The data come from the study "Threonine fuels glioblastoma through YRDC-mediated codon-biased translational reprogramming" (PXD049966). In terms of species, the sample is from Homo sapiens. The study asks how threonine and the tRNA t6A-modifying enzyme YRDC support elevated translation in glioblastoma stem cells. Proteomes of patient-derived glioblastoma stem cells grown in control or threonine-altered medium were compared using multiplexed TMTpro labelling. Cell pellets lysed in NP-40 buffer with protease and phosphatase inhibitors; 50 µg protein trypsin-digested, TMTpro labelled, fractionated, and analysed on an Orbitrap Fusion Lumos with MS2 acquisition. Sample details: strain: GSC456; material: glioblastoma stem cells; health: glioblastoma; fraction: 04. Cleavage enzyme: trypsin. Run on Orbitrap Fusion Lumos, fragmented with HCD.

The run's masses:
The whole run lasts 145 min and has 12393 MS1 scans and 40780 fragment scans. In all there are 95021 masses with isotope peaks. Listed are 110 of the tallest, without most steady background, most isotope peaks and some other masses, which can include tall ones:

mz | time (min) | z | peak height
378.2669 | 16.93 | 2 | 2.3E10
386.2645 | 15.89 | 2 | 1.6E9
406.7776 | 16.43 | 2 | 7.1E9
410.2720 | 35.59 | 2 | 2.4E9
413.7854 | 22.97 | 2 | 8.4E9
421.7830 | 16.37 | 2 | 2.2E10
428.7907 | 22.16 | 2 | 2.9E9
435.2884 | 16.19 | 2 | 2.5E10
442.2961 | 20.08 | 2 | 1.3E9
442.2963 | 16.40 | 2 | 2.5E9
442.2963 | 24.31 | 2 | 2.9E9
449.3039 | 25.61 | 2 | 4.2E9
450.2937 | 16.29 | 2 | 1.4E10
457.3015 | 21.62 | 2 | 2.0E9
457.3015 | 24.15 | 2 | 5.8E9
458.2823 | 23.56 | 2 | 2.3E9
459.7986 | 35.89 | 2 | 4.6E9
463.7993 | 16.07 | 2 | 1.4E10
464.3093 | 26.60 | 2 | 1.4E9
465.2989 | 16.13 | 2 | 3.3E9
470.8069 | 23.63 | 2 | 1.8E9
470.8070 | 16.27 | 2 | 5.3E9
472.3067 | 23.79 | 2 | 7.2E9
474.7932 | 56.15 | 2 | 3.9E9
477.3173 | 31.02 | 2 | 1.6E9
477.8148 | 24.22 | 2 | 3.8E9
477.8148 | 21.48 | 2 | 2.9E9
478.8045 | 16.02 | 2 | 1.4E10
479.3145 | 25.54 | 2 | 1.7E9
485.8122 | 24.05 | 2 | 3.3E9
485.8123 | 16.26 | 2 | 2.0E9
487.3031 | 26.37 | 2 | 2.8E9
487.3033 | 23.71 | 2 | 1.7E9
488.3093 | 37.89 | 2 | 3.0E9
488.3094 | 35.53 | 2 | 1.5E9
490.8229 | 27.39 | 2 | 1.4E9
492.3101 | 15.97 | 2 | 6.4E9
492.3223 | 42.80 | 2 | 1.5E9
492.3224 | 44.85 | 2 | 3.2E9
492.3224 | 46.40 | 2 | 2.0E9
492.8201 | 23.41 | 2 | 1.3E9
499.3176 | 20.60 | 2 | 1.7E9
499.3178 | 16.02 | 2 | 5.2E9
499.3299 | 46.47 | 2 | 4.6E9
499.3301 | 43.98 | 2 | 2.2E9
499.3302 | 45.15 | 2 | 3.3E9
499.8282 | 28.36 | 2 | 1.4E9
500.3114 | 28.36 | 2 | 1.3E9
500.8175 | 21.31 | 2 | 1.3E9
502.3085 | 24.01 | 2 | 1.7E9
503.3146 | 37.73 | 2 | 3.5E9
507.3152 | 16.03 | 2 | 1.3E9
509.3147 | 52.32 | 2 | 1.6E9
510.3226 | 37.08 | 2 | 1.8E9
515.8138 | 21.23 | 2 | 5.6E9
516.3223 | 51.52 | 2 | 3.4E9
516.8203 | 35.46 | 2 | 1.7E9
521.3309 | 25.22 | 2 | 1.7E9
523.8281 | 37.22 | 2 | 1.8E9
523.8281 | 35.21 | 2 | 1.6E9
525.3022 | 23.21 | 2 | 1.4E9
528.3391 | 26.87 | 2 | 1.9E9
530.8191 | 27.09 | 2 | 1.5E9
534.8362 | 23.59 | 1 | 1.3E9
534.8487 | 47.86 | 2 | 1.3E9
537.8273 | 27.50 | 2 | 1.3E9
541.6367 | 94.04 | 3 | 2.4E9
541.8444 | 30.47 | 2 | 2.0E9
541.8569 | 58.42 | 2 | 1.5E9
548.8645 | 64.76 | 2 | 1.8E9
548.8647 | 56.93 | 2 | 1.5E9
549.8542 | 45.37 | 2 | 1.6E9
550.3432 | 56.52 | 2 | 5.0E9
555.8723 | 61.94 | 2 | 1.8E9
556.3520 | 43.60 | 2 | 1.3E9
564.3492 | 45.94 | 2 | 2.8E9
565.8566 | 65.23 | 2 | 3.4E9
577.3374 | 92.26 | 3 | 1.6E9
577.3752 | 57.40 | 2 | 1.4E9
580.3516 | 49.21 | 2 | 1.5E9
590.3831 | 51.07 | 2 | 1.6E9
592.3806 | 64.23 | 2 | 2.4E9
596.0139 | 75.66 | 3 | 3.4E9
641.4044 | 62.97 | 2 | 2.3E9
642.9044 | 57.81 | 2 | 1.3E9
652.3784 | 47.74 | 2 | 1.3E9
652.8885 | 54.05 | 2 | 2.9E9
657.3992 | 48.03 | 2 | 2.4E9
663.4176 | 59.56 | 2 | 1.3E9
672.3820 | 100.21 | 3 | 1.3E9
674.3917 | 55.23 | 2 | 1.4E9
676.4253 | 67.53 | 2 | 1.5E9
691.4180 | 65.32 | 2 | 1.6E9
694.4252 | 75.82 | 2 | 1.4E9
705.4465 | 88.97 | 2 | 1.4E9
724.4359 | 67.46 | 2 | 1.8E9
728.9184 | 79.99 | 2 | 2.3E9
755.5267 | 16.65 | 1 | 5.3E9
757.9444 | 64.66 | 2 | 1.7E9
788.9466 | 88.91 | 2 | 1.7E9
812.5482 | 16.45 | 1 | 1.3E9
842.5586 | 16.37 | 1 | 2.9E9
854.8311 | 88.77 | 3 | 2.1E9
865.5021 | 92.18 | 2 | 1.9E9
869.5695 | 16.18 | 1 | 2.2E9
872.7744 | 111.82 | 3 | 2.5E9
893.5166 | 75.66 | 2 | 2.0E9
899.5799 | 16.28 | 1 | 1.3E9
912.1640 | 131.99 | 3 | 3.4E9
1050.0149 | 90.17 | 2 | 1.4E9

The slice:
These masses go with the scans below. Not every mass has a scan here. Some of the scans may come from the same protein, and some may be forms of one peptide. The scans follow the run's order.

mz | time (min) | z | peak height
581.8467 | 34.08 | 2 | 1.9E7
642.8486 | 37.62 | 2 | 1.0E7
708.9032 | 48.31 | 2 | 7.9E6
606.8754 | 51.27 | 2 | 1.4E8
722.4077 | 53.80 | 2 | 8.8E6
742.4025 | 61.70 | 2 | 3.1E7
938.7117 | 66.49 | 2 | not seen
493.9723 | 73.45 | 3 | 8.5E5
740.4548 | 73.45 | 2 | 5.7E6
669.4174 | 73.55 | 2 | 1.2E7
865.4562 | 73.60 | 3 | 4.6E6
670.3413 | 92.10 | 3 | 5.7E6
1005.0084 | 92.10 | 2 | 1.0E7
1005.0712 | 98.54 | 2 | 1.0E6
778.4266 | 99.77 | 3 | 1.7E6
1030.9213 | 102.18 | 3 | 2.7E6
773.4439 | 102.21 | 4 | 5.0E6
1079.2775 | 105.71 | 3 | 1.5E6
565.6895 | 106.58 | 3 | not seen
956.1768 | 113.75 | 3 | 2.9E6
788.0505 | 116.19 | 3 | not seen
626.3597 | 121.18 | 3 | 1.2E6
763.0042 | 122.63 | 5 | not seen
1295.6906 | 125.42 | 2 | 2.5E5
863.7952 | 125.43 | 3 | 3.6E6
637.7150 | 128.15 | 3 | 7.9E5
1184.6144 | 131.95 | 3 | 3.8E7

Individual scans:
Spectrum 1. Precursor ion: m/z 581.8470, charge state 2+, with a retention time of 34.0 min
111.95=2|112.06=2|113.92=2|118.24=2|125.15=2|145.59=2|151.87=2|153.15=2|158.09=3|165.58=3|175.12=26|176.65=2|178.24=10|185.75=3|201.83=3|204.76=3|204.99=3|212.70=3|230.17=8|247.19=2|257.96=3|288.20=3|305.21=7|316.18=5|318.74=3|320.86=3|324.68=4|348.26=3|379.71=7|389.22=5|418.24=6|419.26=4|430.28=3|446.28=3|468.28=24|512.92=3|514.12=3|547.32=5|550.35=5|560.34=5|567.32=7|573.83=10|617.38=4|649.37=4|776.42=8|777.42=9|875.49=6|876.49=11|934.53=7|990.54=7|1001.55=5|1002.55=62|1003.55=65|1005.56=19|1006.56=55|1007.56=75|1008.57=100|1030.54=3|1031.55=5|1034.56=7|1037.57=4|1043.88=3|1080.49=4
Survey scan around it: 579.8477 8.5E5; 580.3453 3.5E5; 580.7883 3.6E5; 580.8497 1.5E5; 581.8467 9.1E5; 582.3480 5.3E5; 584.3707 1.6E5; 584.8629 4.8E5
Best match: none found

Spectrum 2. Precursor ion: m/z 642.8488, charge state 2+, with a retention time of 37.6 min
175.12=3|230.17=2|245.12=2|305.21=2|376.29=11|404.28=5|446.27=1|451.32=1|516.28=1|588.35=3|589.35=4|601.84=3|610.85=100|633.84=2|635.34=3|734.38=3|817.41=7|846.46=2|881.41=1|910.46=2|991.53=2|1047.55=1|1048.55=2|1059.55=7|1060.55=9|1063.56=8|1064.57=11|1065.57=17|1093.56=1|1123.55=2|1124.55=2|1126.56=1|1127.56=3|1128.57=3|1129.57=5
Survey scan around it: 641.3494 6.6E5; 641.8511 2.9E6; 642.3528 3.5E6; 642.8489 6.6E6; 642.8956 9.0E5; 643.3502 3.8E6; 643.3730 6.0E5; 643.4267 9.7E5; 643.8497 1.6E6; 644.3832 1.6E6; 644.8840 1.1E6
Best match: [TMTpro]-VM[Oxidation]GSGSALSR [good]
Source protein: Sedoheptulokinase (SHPK, Q9UHJ6)
Marked peaks:
y1 175.12
y2-NH3 245.12
cleaved tag 305.21
a1 376.29
b1 404.28
y4 446.27
y5-NH3 516.28
precursor-CH4SO(2+) 610.85
precursor-H2O(2+) 633.84
y8 734.38
y9-CH4SO 817.41
b7-CH4SO 846.46
y9 881.41
b7 910.46

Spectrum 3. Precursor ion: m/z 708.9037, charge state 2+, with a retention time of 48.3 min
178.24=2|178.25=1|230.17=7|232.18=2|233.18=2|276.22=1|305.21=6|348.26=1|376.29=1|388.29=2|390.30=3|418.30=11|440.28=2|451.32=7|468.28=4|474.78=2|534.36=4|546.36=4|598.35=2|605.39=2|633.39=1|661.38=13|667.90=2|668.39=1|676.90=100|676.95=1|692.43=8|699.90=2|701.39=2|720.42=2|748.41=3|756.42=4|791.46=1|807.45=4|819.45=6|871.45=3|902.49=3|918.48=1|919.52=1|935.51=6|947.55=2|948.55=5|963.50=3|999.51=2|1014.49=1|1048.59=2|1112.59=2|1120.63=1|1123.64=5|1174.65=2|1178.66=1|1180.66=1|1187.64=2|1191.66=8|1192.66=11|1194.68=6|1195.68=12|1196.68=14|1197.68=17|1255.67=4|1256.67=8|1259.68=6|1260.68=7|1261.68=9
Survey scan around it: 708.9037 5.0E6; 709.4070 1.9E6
Best match: [TMTpro]-LQDSAM[Oxidation]K[TMTpro] [firm]
Source protein: Cullin-5 (CUL5, Q93034)
Marked peaks:
cleaved tag 305.21
a1 390.30
b1 418.30
y1 451.32
y2-CH4SO 534.36
b2 546.36
y2 598.35
y3-CH4SO 605.39
a3 633.39
b3 661.38
precursor-CH4SO(2+) 676.90
y4-CH4SO 692.43
precursor-H2O(2+) 699.90
a4 720.42
b4 748.41
y4 756.42
a5 791.46
y5-CH4SO 807.45
b5 819.45
y5 871.45
b6-CH4SO 902.49
y6-CH4SO 935.51
y6 999.51

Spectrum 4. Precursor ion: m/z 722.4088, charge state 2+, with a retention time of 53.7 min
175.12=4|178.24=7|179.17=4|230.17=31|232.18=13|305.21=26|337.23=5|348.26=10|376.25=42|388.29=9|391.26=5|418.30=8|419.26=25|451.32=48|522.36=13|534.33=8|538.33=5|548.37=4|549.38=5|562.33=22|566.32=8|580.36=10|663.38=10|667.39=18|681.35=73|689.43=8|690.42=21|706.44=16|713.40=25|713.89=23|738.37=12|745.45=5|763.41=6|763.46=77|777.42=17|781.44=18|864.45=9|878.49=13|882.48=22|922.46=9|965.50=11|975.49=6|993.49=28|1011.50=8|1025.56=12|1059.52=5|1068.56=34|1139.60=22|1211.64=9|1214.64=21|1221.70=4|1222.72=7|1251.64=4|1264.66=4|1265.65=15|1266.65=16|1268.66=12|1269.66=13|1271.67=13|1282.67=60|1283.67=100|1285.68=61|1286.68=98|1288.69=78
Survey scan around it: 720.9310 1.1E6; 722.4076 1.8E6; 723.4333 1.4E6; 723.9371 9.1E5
Best match: [TMTpro]-AWTNSEK[TMTpro] [firm]
Source protein: Serpin B8 (SERPINB8, P50452)
Marked peaks:
cleaved tag 305.21
a1 348.26
b1 376.25
y1 451.32
a2 534.33
b2 562.33
y2 580.36
b3 663.38
y3 667.39
precursor-H2O(2+) 713.40
precursor-NH3(2+) 713.89
b4 777.42
y4 781.44
b5 864.45
y5 882.48
a6 965.50
b6-H2O 975.49
b6 993.49
y6 1068.56

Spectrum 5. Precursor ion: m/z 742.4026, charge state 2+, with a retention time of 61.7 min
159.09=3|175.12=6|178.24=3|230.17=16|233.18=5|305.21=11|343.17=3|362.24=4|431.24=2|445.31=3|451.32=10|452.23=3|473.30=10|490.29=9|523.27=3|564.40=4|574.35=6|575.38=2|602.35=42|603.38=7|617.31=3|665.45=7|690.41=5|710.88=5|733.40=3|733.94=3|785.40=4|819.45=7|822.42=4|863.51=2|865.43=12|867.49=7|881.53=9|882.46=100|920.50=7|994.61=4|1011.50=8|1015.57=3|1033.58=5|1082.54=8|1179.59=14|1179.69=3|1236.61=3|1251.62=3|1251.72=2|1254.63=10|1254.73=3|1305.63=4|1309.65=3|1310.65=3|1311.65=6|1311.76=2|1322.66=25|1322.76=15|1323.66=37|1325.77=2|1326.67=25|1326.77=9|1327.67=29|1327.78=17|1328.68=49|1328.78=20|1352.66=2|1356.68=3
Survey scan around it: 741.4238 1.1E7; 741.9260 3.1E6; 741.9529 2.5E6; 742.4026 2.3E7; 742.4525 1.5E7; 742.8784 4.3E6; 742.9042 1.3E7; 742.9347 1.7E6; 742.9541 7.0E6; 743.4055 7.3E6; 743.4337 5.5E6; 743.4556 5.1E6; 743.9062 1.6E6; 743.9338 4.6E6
Best match: unassigned

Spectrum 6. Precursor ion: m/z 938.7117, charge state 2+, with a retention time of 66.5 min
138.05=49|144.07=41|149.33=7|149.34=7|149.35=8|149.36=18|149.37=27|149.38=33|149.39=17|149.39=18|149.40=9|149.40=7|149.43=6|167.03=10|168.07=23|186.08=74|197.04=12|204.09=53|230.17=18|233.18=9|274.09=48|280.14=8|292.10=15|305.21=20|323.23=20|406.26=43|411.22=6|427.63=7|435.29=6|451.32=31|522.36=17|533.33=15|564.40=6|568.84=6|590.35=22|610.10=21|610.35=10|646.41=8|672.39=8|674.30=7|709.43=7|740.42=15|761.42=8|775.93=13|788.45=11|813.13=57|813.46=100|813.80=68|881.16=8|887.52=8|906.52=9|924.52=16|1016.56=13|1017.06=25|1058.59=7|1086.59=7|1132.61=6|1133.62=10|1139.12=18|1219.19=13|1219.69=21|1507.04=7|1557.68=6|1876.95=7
Best match: unknown

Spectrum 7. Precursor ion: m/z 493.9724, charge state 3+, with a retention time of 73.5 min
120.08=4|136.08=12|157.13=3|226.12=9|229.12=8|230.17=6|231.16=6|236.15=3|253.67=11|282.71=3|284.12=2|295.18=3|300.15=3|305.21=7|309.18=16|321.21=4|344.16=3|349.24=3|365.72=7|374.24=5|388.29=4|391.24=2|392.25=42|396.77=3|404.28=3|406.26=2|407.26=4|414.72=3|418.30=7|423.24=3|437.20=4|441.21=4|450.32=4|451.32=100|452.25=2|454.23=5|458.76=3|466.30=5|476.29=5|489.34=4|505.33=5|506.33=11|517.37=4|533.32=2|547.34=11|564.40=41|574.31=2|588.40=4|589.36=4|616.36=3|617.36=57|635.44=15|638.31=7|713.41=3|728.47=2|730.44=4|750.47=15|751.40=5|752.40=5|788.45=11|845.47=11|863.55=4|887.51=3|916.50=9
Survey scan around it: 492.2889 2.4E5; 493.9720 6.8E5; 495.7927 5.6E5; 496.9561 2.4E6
Best match: [TMTpro]-SPQLDALK[TMTpro] [firm]
Source protein: Endoplasmic reticulum metallopeptidase 1 (ERMP1, Q7Z2K6)
Marked peaks:
int PQ 226.12
int LD 229.12
y2(2+) 282.71
int LDA 300.15
cleaved tag 305.21
b1 392.25
y1 451.32
int PQLD 454.23
y2 564.40
a3 589.36
b3 617.36
y3 635.44
b4-NH3 713.41
b4 730.44
y4 750.47
b5 845.47
y5 863.55
b6 916.50

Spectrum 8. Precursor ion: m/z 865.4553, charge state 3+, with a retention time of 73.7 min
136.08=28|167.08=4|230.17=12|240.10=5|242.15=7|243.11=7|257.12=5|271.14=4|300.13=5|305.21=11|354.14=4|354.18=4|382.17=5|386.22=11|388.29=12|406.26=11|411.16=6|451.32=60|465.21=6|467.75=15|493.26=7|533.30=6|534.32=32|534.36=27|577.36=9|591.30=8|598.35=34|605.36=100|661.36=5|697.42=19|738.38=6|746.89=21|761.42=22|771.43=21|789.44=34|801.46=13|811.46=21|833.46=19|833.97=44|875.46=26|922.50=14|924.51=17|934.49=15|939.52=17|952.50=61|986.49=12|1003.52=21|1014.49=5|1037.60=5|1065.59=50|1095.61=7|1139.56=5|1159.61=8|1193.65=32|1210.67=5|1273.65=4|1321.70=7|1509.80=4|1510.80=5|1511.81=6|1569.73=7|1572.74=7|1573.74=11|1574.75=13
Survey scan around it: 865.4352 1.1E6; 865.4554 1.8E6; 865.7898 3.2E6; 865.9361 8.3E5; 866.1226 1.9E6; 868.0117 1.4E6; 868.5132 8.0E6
Best match: [TMTpro]-TQAPSYLQQNGVQNYM[Oxidation]K[TMTpro] [firm]
Source protein: Cullin-5 (CUL5, Q93034)
Marked peaks:
Imm-Y 136.08
int LQ 242.15
int QN 243.11
int QQ 257.12
int NGV 271.14
int QNG 300.13
cleaved tag 305.21
b1 406.26
y1 451.32
b2 534.32
y2-CH4SO 534.36
a3 577.36
y2 598.35
b3 605.36
y3-CH4SO 697.42
y3 761.42
b5-H2O 771.43
b5 789.44
y4-CH4SO 811.46
y4 875.46
a6 924.51
b6-H2O 934.49
y5-CH4SO 939.52
b6 952.50
y5-NH3 986.49
y5 1003.52
a7 1037.60
b7 1065.59
y7-CH4SO 1095.61
y7 1159.61
b8 1193.65
y8 1273.65
b9 1321.70

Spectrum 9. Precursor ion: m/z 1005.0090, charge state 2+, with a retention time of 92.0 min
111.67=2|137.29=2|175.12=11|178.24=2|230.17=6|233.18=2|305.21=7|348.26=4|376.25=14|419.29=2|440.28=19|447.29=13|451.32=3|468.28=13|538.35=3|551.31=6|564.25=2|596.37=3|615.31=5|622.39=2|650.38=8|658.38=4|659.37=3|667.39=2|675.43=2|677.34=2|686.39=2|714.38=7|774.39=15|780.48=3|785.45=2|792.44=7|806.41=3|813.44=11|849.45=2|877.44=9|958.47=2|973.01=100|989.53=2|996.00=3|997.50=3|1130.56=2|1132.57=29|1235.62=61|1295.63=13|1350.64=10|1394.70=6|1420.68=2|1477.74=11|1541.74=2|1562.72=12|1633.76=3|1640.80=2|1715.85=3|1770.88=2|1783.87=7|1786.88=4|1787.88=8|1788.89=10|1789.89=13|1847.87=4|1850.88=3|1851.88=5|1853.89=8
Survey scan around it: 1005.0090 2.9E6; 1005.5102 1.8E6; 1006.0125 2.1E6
Best match: [TMTpro]-AAPDDPSGFAVLASC[Carbamidomethyl]AR [firm]
Source protein: Sedoheptulokinase (SHPK, Q9UHJ6)
Marked peaks:
y1 175.12
cleaved tag 305.21
a1 348.26
b1 376.25
a2 419.29
b2 447.29
y5 564.25
b4 659.37
y6 677.34
b5 774.39
precursor-H2O(2+) 996.00
b8-H2O 997.50
y12 1235.62
y13 1350.64
y15 1562.72
y16 1633.76

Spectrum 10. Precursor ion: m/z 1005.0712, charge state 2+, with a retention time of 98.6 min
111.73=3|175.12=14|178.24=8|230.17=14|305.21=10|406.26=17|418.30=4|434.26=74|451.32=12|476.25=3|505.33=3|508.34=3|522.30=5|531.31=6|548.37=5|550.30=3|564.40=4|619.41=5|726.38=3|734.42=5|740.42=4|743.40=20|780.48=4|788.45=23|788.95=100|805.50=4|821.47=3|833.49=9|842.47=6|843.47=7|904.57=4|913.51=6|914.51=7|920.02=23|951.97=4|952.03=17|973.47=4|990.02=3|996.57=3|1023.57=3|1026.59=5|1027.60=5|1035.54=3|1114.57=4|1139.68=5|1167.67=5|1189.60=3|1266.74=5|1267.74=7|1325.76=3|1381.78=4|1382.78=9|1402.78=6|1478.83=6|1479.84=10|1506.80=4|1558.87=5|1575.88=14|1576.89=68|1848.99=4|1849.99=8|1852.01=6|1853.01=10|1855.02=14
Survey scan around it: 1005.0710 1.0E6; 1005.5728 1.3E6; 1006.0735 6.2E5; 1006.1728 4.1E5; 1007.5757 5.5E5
Best match: [TMTpro]-EPPGGQLLAVPAVSVDR [firm]
Source protein: CDK2-associated and cullin domain-containing protein 1 (CACUL1, Q86Y37)
Marked peaks:
y1 175.12
cleaved tag 305.21
a1 406.26
b1 434.26
y4 476.25
b2 531.31
int PPGGQL 550.30
y7-NH3 726.38
y7 743.40
y16(2+) 788.45
y8 842.47
y9 913.51
y9 M+1 914.51
y10 1026.59
y10 M+1 1027.60
y11 1139.68
b9 1167.67
b10 1266.74
y12 1267.74
y14 1381.78
y15 1478.83
y16-NH3 1558.87
y16 1575.88

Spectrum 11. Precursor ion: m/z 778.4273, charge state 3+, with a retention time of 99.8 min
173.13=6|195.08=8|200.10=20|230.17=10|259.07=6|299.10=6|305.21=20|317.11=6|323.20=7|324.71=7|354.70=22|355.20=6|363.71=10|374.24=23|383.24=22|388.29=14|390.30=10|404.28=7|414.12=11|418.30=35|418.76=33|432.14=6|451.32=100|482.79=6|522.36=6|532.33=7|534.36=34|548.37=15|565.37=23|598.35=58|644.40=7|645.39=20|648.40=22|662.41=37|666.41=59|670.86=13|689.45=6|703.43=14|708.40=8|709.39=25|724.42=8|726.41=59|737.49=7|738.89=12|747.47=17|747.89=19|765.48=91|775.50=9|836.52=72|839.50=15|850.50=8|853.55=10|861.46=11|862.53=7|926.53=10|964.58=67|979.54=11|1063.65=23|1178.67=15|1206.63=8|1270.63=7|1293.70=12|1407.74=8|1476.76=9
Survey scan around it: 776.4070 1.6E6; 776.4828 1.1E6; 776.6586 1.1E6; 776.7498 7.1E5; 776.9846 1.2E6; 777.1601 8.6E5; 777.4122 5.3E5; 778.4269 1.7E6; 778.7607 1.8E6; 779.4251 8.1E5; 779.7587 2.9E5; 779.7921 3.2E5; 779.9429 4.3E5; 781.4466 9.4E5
Best match: [TMTpro]-IFTVAQVDDNSIQM[Oxidation]K[TMTpro] [firm]
Source protein: Solute carrier family 12 member 7 (SLC12A7, Q9Y666)
Marked peaks:
int AQ 200.10
int DNS-H2O 299.10
cleaved tag 305.21
int DNS 317.11
y3-NH3(2+) 355.20
y3(2+) 363.71
a1 390.30
b1 418.30
int DDNS 432.14
y1 451.32
y2-CH4SO 534.36
b2 565.37
y2 598.35
b3-H2O 648.40
y3-CH4SO 662.41
b3 666.41
y3-H2O 708.40
y3-NH3 709.39
y3 726.41
a4 737.49
b4-H2O 747.47
b4 765.48
y4-CH4SO 775.50
b5 836.52
y4 839.50
y5-CH4SO 862.53
y5 926.53
b6 964.58
b7 1063.65
b8 1178.67
y8-CH4SO 1206.63
y8 1270.63
b9 1293.70
b10 1407.74
b11-H2O 1476.76

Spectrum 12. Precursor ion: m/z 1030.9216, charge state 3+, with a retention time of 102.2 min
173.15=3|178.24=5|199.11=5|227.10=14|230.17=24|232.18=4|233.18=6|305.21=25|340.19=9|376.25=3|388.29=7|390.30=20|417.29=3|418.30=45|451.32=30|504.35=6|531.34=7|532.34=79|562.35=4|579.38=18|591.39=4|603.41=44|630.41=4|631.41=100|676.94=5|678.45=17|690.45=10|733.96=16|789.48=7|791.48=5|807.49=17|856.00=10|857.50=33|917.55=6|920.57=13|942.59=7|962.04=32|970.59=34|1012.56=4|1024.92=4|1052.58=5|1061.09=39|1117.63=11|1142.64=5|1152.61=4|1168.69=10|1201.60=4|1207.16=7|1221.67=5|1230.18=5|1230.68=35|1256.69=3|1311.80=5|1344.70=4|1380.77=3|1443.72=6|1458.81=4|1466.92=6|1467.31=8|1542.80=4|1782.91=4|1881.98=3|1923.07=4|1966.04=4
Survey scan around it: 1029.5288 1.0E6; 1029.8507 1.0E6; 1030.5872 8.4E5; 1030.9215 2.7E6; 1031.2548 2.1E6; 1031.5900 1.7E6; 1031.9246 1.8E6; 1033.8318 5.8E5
Best match: [TMTpro]-INVPELPTPDEDNK[TMTpro]LEVQK[TMTpro] [firm]
Source protein: Centromere/kinetochore protein zw10 homolog (ZW10, O43264)
Marked peaks:
int PT 199.11
int PE 227.10
cleaved tag 305.21
int PEL 340.19
a1 390.30
b1 418.30
y1 451.32
a2 504.35
b2 532.34
y2-NH3 562.35
y2 579.38
a3 603.41
b3 631.41
y6(2+) 676.94
y3 678.45
y7(2+) 733.96
y4-H2O 789.48
y8(2+) 791.48
y4 807.49
y9(2+) 856.00
b5 857.50
y5 920.57
a6 942.59
y11(2+) 962.04
b6 970.59
y12(2+) 1012.56
precursor-H2O(3+) 1024.92
y13-NH3(2+) 1052.58
y13(2+) 1061.09
y14(2+) 1117.63
b15(2+) 1142.64
b8 1168.69
b16(2+) 1207.16
y16-H2O(2+) 1221.67
y16(2+) 1230.68
b17(2+) 1256.69
b10 1380.77
y7 1466.92
y11 1923.07

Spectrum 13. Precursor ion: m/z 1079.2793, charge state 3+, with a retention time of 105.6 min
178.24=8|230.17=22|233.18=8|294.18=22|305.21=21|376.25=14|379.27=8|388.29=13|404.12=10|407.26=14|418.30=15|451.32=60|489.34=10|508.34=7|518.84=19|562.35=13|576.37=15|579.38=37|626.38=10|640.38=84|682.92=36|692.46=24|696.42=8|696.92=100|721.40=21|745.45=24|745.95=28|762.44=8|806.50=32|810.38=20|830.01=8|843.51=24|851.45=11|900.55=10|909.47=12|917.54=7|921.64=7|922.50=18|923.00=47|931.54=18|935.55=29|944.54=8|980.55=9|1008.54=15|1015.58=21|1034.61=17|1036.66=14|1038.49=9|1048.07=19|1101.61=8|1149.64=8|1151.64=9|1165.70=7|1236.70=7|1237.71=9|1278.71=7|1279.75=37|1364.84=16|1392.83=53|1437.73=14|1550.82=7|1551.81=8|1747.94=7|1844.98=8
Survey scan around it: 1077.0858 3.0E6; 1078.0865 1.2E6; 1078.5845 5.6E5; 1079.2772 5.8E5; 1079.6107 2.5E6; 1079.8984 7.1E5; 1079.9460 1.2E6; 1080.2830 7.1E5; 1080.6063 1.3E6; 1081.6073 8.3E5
Best match: [TMTpro]-ALK[TMTpro]DENLPPVIC[Carbamidomethyl]QDVENLQK[TMTpro] [firm]
Source protein: Nucleoporin p58/p45 (NUP58, Q9BVL2)
Marked peaks:
int PPV 294.18
cleaved tag 305.21
b1 376.25
int C[Carbamidomethyl]QD 404.12
int LPPV 407.26
y1 451.32
b2 489.34
b4(2+) 518.84
y2-NH3 562.35
y2 579.38
b6(2+) 640.38
y3 692.46
b7(2+) 696.92
b8(2+) 745.45
b8(2+) M+1 745.95
y4 806.50
b10(2+) 843.51
y5-H2O 917.54
b3 921.64
y13(2+) 922.50
y5 935.55
y6 1034.61
b4 1036.66
b14(2+) 1101.61
y7 1149.64
b5 1165.70
b6 1279.75
a7 1364.84
b7 1392.83
y9 1437.73
y10 1550.82
y10 M+1 1551.81

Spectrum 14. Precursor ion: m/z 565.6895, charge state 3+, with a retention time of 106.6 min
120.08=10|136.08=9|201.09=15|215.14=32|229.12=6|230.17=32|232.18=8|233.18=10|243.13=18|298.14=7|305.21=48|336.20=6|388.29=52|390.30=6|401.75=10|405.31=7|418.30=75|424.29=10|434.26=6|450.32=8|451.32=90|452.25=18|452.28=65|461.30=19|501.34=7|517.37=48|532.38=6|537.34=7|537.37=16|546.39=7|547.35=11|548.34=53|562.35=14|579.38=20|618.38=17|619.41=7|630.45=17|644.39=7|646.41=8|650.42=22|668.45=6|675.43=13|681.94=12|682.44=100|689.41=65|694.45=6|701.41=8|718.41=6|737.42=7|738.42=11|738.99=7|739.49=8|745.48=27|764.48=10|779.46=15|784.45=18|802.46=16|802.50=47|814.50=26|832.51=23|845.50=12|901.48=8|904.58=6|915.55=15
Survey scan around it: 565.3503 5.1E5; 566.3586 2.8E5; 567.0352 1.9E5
Best match: [TMTpro]-LVLDSVK[TMTpro]LEA [firm]
Source protein: Tubulin-specific chaperone A (TBCA, O75347)
Marked peaks:
y2-H2O 201.09
cleaved tag 305.21
a1 390.30
b1 418.30
b2 517.37
int SVK[TMTpro] 619.41
b3 630.45
int K[TMTpro]LE 675.43
b7(2+) 682.44
b8(2+) 738.99
b8(2+) M+1 739.49
b4 745.48
y4 764.48
b5-H2O 814.50
b5 832.51
Probable co-eluting peptide: [TMTpro]-ELAALLEAQK[TMTpro] (3+, m/z 565.35): y1 451.32, y2 579.38, b3 618.38, y3 650.42, b4 689.41, y4 779.46, b5 802.50

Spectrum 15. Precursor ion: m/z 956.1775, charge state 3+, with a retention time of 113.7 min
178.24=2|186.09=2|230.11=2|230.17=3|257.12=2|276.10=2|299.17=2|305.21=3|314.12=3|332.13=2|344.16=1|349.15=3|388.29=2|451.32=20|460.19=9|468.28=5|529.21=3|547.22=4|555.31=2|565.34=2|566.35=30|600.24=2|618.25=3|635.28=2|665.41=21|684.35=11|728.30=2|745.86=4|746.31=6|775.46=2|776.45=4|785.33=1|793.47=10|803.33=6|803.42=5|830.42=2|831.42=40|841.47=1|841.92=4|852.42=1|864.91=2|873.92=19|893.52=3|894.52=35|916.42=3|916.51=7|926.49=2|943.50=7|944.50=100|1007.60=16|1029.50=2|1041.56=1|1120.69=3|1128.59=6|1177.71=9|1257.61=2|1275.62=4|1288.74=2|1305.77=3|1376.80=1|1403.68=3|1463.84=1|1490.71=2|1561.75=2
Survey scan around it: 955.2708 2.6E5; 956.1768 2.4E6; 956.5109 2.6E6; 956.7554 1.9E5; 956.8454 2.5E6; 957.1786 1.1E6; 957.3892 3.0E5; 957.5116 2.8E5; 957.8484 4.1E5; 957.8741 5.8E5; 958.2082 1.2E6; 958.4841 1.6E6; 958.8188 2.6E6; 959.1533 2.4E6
Best match: [TMTpro]-YSEFLPSM[Oxidation]QSAQGLITQVDK[TMTpro] [firm]
Source protein: Centromere/kinetochore protein zw10 homolog (ZW10, O43264)
Marked peaks:
int QG 186.09
int TQ 230.11
int AQG 257.12
int M[Oxidation]Q 276.10
int QGL 299.17
cleaved tag 305.21
int PSM[Oxidation]-H2O 314.12
int PSM[Oxidation] 332.13
int SAQG 344.16
y1 451.32
int PSM[Oxidation]Q 460.19
b1 468.28
int PSM[Oxidation]QS 547.22
b2 555.31
y2 566.35
int PSM[Oxidation]QSA 618.25
y3 665.41
b3 684.35
y4-H2O 775.46
y4-NH3 776.45
y4 793.47
a4 803.42
b4 831.42
y5 894.52
a5 916.51
b5-H2O 926.49
b5 944.50
y6 1007.60
b6 1041.56
y7 1120.69
b7 1128.59
y8 1177.71
b8-H2O 1257.61
b8 1275.62
y9-NH3 1288.74
y9 1305.77
y10 1376.80
b9 1403.68
y11 1463.84
b10 1490.71
b11 1561.75

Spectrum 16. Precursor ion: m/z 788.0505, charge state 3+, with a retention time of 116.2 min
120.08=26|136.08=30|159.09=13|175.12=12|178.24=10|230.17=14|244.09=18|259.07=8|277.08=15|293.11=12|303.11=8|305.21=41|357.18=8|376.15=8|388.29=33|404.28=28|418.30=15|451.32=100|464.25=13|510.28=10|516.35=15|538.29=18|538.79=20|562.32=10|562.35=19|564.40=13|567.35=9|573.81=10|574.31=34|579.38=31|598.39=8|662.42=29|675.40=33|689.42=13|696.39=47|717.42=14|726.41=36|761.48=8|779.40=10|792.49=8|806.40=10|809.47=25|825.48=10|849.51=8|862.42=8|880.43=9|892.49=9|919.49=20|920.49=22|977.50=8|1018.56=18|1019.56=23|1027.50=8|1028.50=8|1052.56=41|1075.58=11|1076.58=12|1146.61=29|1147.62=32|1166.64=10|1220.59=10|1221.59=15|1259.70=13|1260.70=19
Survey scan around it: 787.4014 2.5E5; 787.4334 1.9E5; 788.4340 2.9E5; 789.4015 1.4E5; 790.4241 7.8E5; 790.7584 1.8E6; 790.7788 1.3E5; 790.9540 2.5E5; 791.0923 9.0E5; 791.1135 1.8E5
Best match: not identified

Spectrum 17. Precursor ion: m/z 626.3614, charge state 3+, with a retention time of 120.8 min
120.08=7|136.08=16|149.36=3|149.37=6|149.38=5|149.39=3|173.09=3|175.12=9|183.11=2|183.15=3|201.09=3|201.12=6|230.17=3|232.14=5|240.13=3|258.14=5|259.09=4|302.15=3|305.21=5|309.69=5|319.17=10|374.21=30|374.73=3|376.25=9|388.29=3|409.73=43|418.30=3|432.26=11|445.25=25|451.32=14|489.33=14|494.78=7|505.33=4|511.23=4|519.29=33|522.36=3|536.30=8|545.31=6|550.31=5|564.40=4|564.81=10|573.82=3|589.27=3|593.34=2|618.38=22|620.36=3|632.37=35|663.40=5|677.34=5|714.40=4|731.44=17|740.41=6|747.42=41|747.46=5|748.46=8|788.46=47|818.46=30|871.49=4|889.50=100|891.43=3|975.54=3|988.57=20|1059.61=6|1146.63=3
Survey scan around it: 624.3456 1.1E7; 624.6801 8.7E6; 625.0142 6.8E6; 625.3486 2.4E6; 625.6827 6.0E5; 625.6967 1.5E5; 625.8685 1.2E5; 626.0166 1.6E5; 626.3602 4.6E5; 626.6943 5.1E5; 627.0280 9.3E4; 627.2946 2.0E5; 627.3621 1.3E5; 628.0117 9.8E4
Best match: [TMTpro]-ALEEAAVTGVLSLSGR [firm]
Source protein: DISP complex protein LRCH3 (LRCH3, Q96II8)
Marked peaks:
int EA-CO 173.09
y1 175.12
int VT-H2O 183.11
int EA 201.09
int VT 201.12
y2 232.14
int VTG-H2O 240.13
int VTG 258.14
int EE 259.09
y3-NH3 302.15
cleaved tag 305.21
y3 319.17
b1 376.25
y4 432.26
b2 489.33
y5 519.29
b3 618.38
precursor-H2O(3+) 620.36
y6 632.37
y7 731.44
b4 747.42
y8 788.46
b5 818.46
b6-H2O 871.49
b6 889.50
y11 1059.61
b9 1146.63

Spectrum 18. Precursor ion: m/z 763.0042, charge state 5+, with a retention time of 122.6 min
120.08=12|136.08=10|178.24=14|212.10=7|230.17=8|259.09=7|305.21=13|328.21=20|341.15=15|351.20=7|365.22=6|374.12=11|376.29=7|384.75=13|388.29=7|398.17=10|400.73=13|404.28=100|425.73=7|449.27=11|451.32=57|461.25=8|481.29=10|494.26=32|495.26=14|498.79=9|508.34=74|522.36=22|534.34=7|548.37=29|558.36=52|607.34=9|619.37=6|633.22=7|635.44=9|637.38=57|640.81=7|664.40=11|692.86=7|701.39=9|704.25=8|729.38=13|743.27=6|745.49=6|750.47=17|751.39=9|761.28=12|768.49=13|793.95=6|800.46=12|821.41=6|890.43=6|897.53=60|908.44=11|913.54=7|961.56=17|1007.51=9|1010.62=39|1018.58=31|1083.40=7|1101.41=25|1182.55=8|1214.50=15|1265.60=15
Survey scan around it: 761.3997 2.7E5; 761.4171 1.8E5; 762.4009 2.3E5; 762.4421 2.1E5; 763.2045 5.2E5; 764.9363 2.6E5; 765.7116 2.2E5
Best match: no peptide assigned

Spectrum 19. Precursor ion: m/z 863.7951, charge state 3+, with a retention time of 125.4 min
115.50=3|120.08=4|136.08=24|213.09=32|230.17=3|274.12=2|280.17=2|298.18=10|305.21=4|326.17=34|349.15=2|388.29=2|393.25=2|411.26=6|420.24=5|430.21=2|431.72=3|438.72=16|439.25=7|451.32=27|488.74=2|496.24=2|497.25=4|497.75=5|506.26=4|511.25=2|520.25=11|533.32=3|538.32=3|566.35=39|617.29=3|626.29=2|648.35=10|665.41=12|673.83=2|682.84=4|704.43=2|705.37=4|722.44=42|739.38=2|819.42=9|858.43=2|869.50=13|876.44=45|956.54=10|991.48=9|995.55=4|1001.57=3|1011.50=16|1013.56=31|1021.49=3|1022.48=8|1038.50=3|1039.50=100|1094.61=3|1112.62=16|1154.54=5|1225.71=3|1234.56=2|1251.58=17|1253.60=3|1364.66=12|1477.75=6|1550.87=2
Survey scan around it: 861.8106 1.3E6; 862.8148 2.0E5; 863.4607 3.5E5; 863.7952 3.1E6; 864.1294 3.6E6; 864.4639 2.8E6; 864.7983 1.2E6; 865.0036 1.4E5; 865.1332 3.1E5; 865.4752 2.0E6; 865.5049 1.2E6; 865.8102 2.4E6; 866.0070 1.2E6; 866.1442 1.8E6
Best match: [TMTpro]-DLDGNGYPDLIVGSFGVDK[TMTpro] [firm]
Source protein: Integrin alpha-5 (ITGA5, P08648)
Marked peaks:
Imm-F 120.08
Imm-Y 136.08
int PD 213.09
cleaved tag 305.21
int PDL 326.17
int GSFG 349.15
b1 420.24
int PDLI 439.25
y1 451.32
b2 533.32
int PDLIV 538.32
y2 566.35
b3 648.35
y3 665.41
y4-H2O 704.43
b4 705.37
y4 722.44
b5 819.42
b6-H2O 858.43
y5 869.50
b6 876.44
y6 956.54
y7-H2O 995.55
a7 1011.50
y7 1013.56
b7-H2O 1021.49
b7-NH3 1022.48
b7 1039.50
y8-H2O 1094.61
y8 1112.62
y9 1225.71
b9-NH3 1234.56
b9 1251.58
b10 1364.66
b11 1477.75
y12 1550.87

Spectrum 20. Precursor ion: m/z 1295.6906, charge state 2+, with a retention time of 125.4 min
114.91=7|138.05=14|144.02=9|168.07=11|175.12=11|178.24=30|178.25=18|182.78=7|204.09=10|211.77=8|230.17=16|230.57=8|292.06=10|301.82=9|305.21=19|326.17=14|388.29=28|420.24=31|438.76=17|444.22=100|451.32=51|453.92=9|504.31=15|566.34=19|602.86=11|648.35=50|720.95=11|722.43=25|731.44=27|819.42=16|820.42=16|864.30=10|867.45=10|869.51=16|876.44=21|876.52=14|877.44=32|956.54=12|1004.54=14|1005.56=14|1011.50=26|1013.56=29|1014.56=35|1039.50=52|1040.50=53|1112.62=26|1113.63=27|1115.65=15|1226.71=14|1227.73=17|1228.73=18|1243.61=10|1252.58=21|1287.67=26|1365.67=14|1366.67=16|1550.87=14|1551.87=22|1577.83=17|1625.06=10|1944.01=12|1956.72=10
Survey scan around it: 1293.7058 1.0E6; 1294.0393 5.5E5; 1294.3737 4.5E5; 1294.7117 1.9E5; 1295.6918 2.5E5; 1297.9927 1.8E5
Best match: [TMTpro]-DLDGNGYPDLIVGSFGVDK[TMTpro] picked at isotope +1 [firm]
Source protein: Integrin alpha-5 (ITGA5, P08648)
Marked peaks:
cleaved tag 305.21
int PDL 326.17
b1 420.24
y1 451.32
y2 566.34
b3 648.35
y4 722.43
b5 819.42
b5 M+1 820.42
y5 869.51
b6 876.44
b6 M+1 877.44
y6 956.54
a7 1011.50
y7 1013.56
y7 M+1 1014.56
b7 1039.50
b7 M+1 1040.50
y8 1112.62
y8 M+1 1113.63
y12 1550.87
y12 M+1 1551.87

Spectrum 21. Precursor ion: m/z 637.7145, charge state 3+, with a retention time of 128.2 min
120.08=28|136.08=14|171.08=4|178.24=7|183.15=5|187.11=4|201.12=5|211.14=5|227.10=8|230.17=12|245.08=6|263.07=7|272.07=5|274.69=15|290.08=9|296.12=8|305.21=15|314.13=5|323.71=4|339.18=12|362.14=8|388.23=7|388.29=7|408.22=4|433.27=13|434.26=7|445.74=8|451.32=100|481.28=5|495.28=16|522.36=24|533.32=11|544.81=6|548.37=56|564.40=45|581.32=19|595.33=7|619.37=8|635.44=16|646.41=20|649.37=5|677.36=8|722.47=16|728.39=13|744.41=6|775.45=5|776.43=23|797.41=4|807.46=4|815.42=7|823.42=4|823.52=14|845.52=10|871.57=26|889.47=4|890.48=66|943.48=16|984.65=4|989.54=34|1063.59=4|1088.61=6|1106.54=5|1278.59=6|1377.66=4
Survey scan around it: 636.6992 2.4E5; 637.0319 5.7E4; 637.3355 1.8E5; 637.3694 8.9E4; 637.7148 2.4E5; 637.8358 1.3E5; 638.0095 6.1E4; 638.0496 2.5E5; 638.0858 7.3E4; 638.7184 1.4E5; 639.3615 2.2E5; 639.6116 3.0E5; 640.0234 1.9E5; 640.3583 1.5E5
Best match: [TMTpro]-DILEDVVTSAIK[TMTpro] [firm]
Source protein: Brefeldin A-inhibited guanine nucleotide-exchange protein 2 (ARFGEF2, Q9Y6D5)
Marked peaks:
cleaved tag 305.21
y1 451.32
b2 533.32
y2 564.40
y3 635.44
b3 646.41
y4 722.47
b4 775.45
y5 823.52
b5 890.48
b6 989.54
b7 1088.61

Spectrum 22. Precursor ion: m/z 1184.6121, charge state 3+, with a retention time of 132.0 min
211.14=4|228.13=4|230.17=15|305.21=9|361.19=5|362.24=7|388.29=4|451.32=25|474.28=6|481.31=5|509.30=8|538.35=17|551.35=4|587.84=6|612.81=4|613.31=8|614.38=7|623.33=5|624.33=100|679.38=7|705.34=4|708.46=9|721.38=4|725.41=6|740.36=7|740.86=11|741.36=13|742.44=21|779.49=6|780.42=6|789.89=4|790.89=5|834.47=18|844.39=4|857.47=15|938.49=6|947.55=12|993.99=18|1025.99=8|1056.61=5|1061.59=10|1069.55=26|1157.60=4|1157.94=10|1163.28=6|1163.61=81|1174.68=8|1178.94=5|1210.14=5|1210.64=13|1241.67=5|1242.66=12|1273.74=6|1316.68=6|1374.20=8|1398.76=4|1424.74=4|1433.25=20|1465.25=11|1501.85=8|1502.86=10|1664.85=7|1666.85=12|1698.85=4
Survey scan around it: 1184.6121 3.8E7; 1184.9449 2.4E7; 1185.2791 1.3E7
Best match: [TMTpro]-GFDPLLNLVLDGTIEYM[Oxidation]RDPDDQYK[TMTpro] [firm]
Source protein: U6 snRNA-associated Sm-like protein LSm7 (LSM7, Q9UK45)
Marked peaks:
int PL 211.14
int LN 228.13
cleaved tag 305.21
b1 362.24
y1 451.32
a2 481.31
b2 509.30
int PLLNL 551.35
y2 614.38
b3 624.33
b4 721.38
y3-NH3 725.41
y3 742.44
b5 834.47
y4 857.47
b6 947.55
y14-CH4SO(2+) 993.99
y14(2+) 1025.99
b7 1061.59
y6 1069.55
precursor-CH4SO(3+) 1163.28
b8 1174.68
precursor-NH3(3+) 1178.94
b9 1273.74
b11 1501.85
b11 M+1 1502.86

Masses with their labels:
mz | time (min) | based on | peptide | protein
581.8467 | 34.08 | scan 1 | unknown | -
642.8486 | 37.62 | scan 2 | [TMTpro]-VM[Oxidation]GSGSALSR | SHPK
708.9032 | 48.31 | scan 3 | [TMTpro]-LQDSAM[Oxidation]K[TMTpro] | CUL5
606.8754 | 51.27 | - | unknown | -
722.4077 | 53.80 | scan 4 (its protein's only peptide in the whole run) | [TMTpro]-AWTNSEK[TMTpro] | SERPINB8 (rests on one peptide)
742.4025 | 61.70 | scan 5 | unknown | -
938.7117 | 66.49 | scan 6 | unknown | -
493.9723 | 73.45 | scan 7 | [TMTpro]-SPQLDALK[TMTpro] | ERMP1
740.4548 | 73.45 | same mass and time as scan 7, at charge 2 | [TMTpro]-SPQLDALK[TMTpro] | ERMP1
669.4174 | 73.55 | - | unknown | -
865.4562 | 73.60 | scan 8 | [TMTpro]-TQAPSYLQQNGVQNYM[Oxidation]K[TMTpro] | CUL5
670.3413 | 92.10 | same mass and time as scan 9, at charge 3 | [TMTpro]-AAPDDPSGFAVLASC[Carbamidomethyl]AR | SHPK
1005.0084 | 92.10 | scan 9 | [TMTpro]-AAPDDPSGFAVLASC[Carbamidomethyl]AR | SHPK
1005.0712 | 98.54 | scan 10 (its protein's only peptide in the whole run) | [TMTpro]-EPPGGQLLAVPAVSVDR | CACUL1 (rests on one peptide)
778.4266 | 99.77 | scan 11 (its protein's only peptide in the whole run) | [TMTpro]-IFTVAQVDDNSIQM[Oxidation]K[TMTpro] | SLC12A7 (rests on one peptide)
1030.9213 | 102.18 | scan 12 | [TMTpro]-INVPELPTPDEDNK[TMTpro]LEVQK[TMTpro] | ZW10
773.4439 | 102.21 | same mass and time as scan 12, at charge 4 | [TMTpro]-INVPELPTPDEDNK[TMTpro]LEVQK[TMTpro] | ZW10
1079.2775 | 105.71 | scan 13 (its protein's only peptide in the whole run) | [TMTpro]-ALK[TMTpro]DENLPPVIC[Carbamidomethyl]QDVENLQK[TMTpro] | NUP58 (rests on one peptide)
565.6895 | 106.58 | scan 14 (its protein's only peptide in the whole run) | [TMTpro]-LVLDSVK[TMTpro]LEA | TBCA (rests on one peptide)
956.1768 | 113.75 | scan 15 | [TMTpro]-YSEFLPSM[Oxidation]QSAQGLITQVDK[TMTpro] | ZW10
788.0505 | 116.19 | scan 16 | unknown | -
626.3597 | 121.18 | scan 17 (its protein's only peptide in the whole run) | [TMTpro]-ALEEAAVTGVLSLSGR | LRCH3 (rests on one peptide)
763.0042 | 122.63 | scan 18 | unknown | -
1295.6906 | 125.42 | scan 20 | [TMTpro]-DLDGNGYPDLIVGSFGVDK[TMTpro] picked at isotope +1 | ITGA5
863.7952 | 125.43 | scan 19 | [TMTpro]-DLDGNGYPDLIVGSFGVDK[TMTpro] | ITGA5
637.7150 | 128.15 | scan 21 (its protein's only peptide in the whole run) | [TMTpro]-DILEDVVTSAIK[TMTpro] | ARFGEF2 (rests on one peptide)
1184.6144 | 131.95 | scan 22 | [TMTpro]-GFDPLLNLVLDGTIEYM[Oxidation]RDPDDQYK[TMTpro] | LSM7

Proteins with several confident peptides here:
- Scans 2 and 9: 2 peptides of Sedoheptulokinase (SHPK, Q9UHJ6). These scans cover residues 24-40 and 427-436 of its 478 residues.
- Scans 3 and 8: 2 peptides of Cullin-5 (CUL5, Q93034). These scans cover residues 155-161 and 216-232 of its 780 residues.
- Scans 12 and 15: 2 peptides of Centromere/kinetochore protein zw10 homolog (ZW10, O43264). These scans cover residues 46-65 and 431-449 of its 779 residues.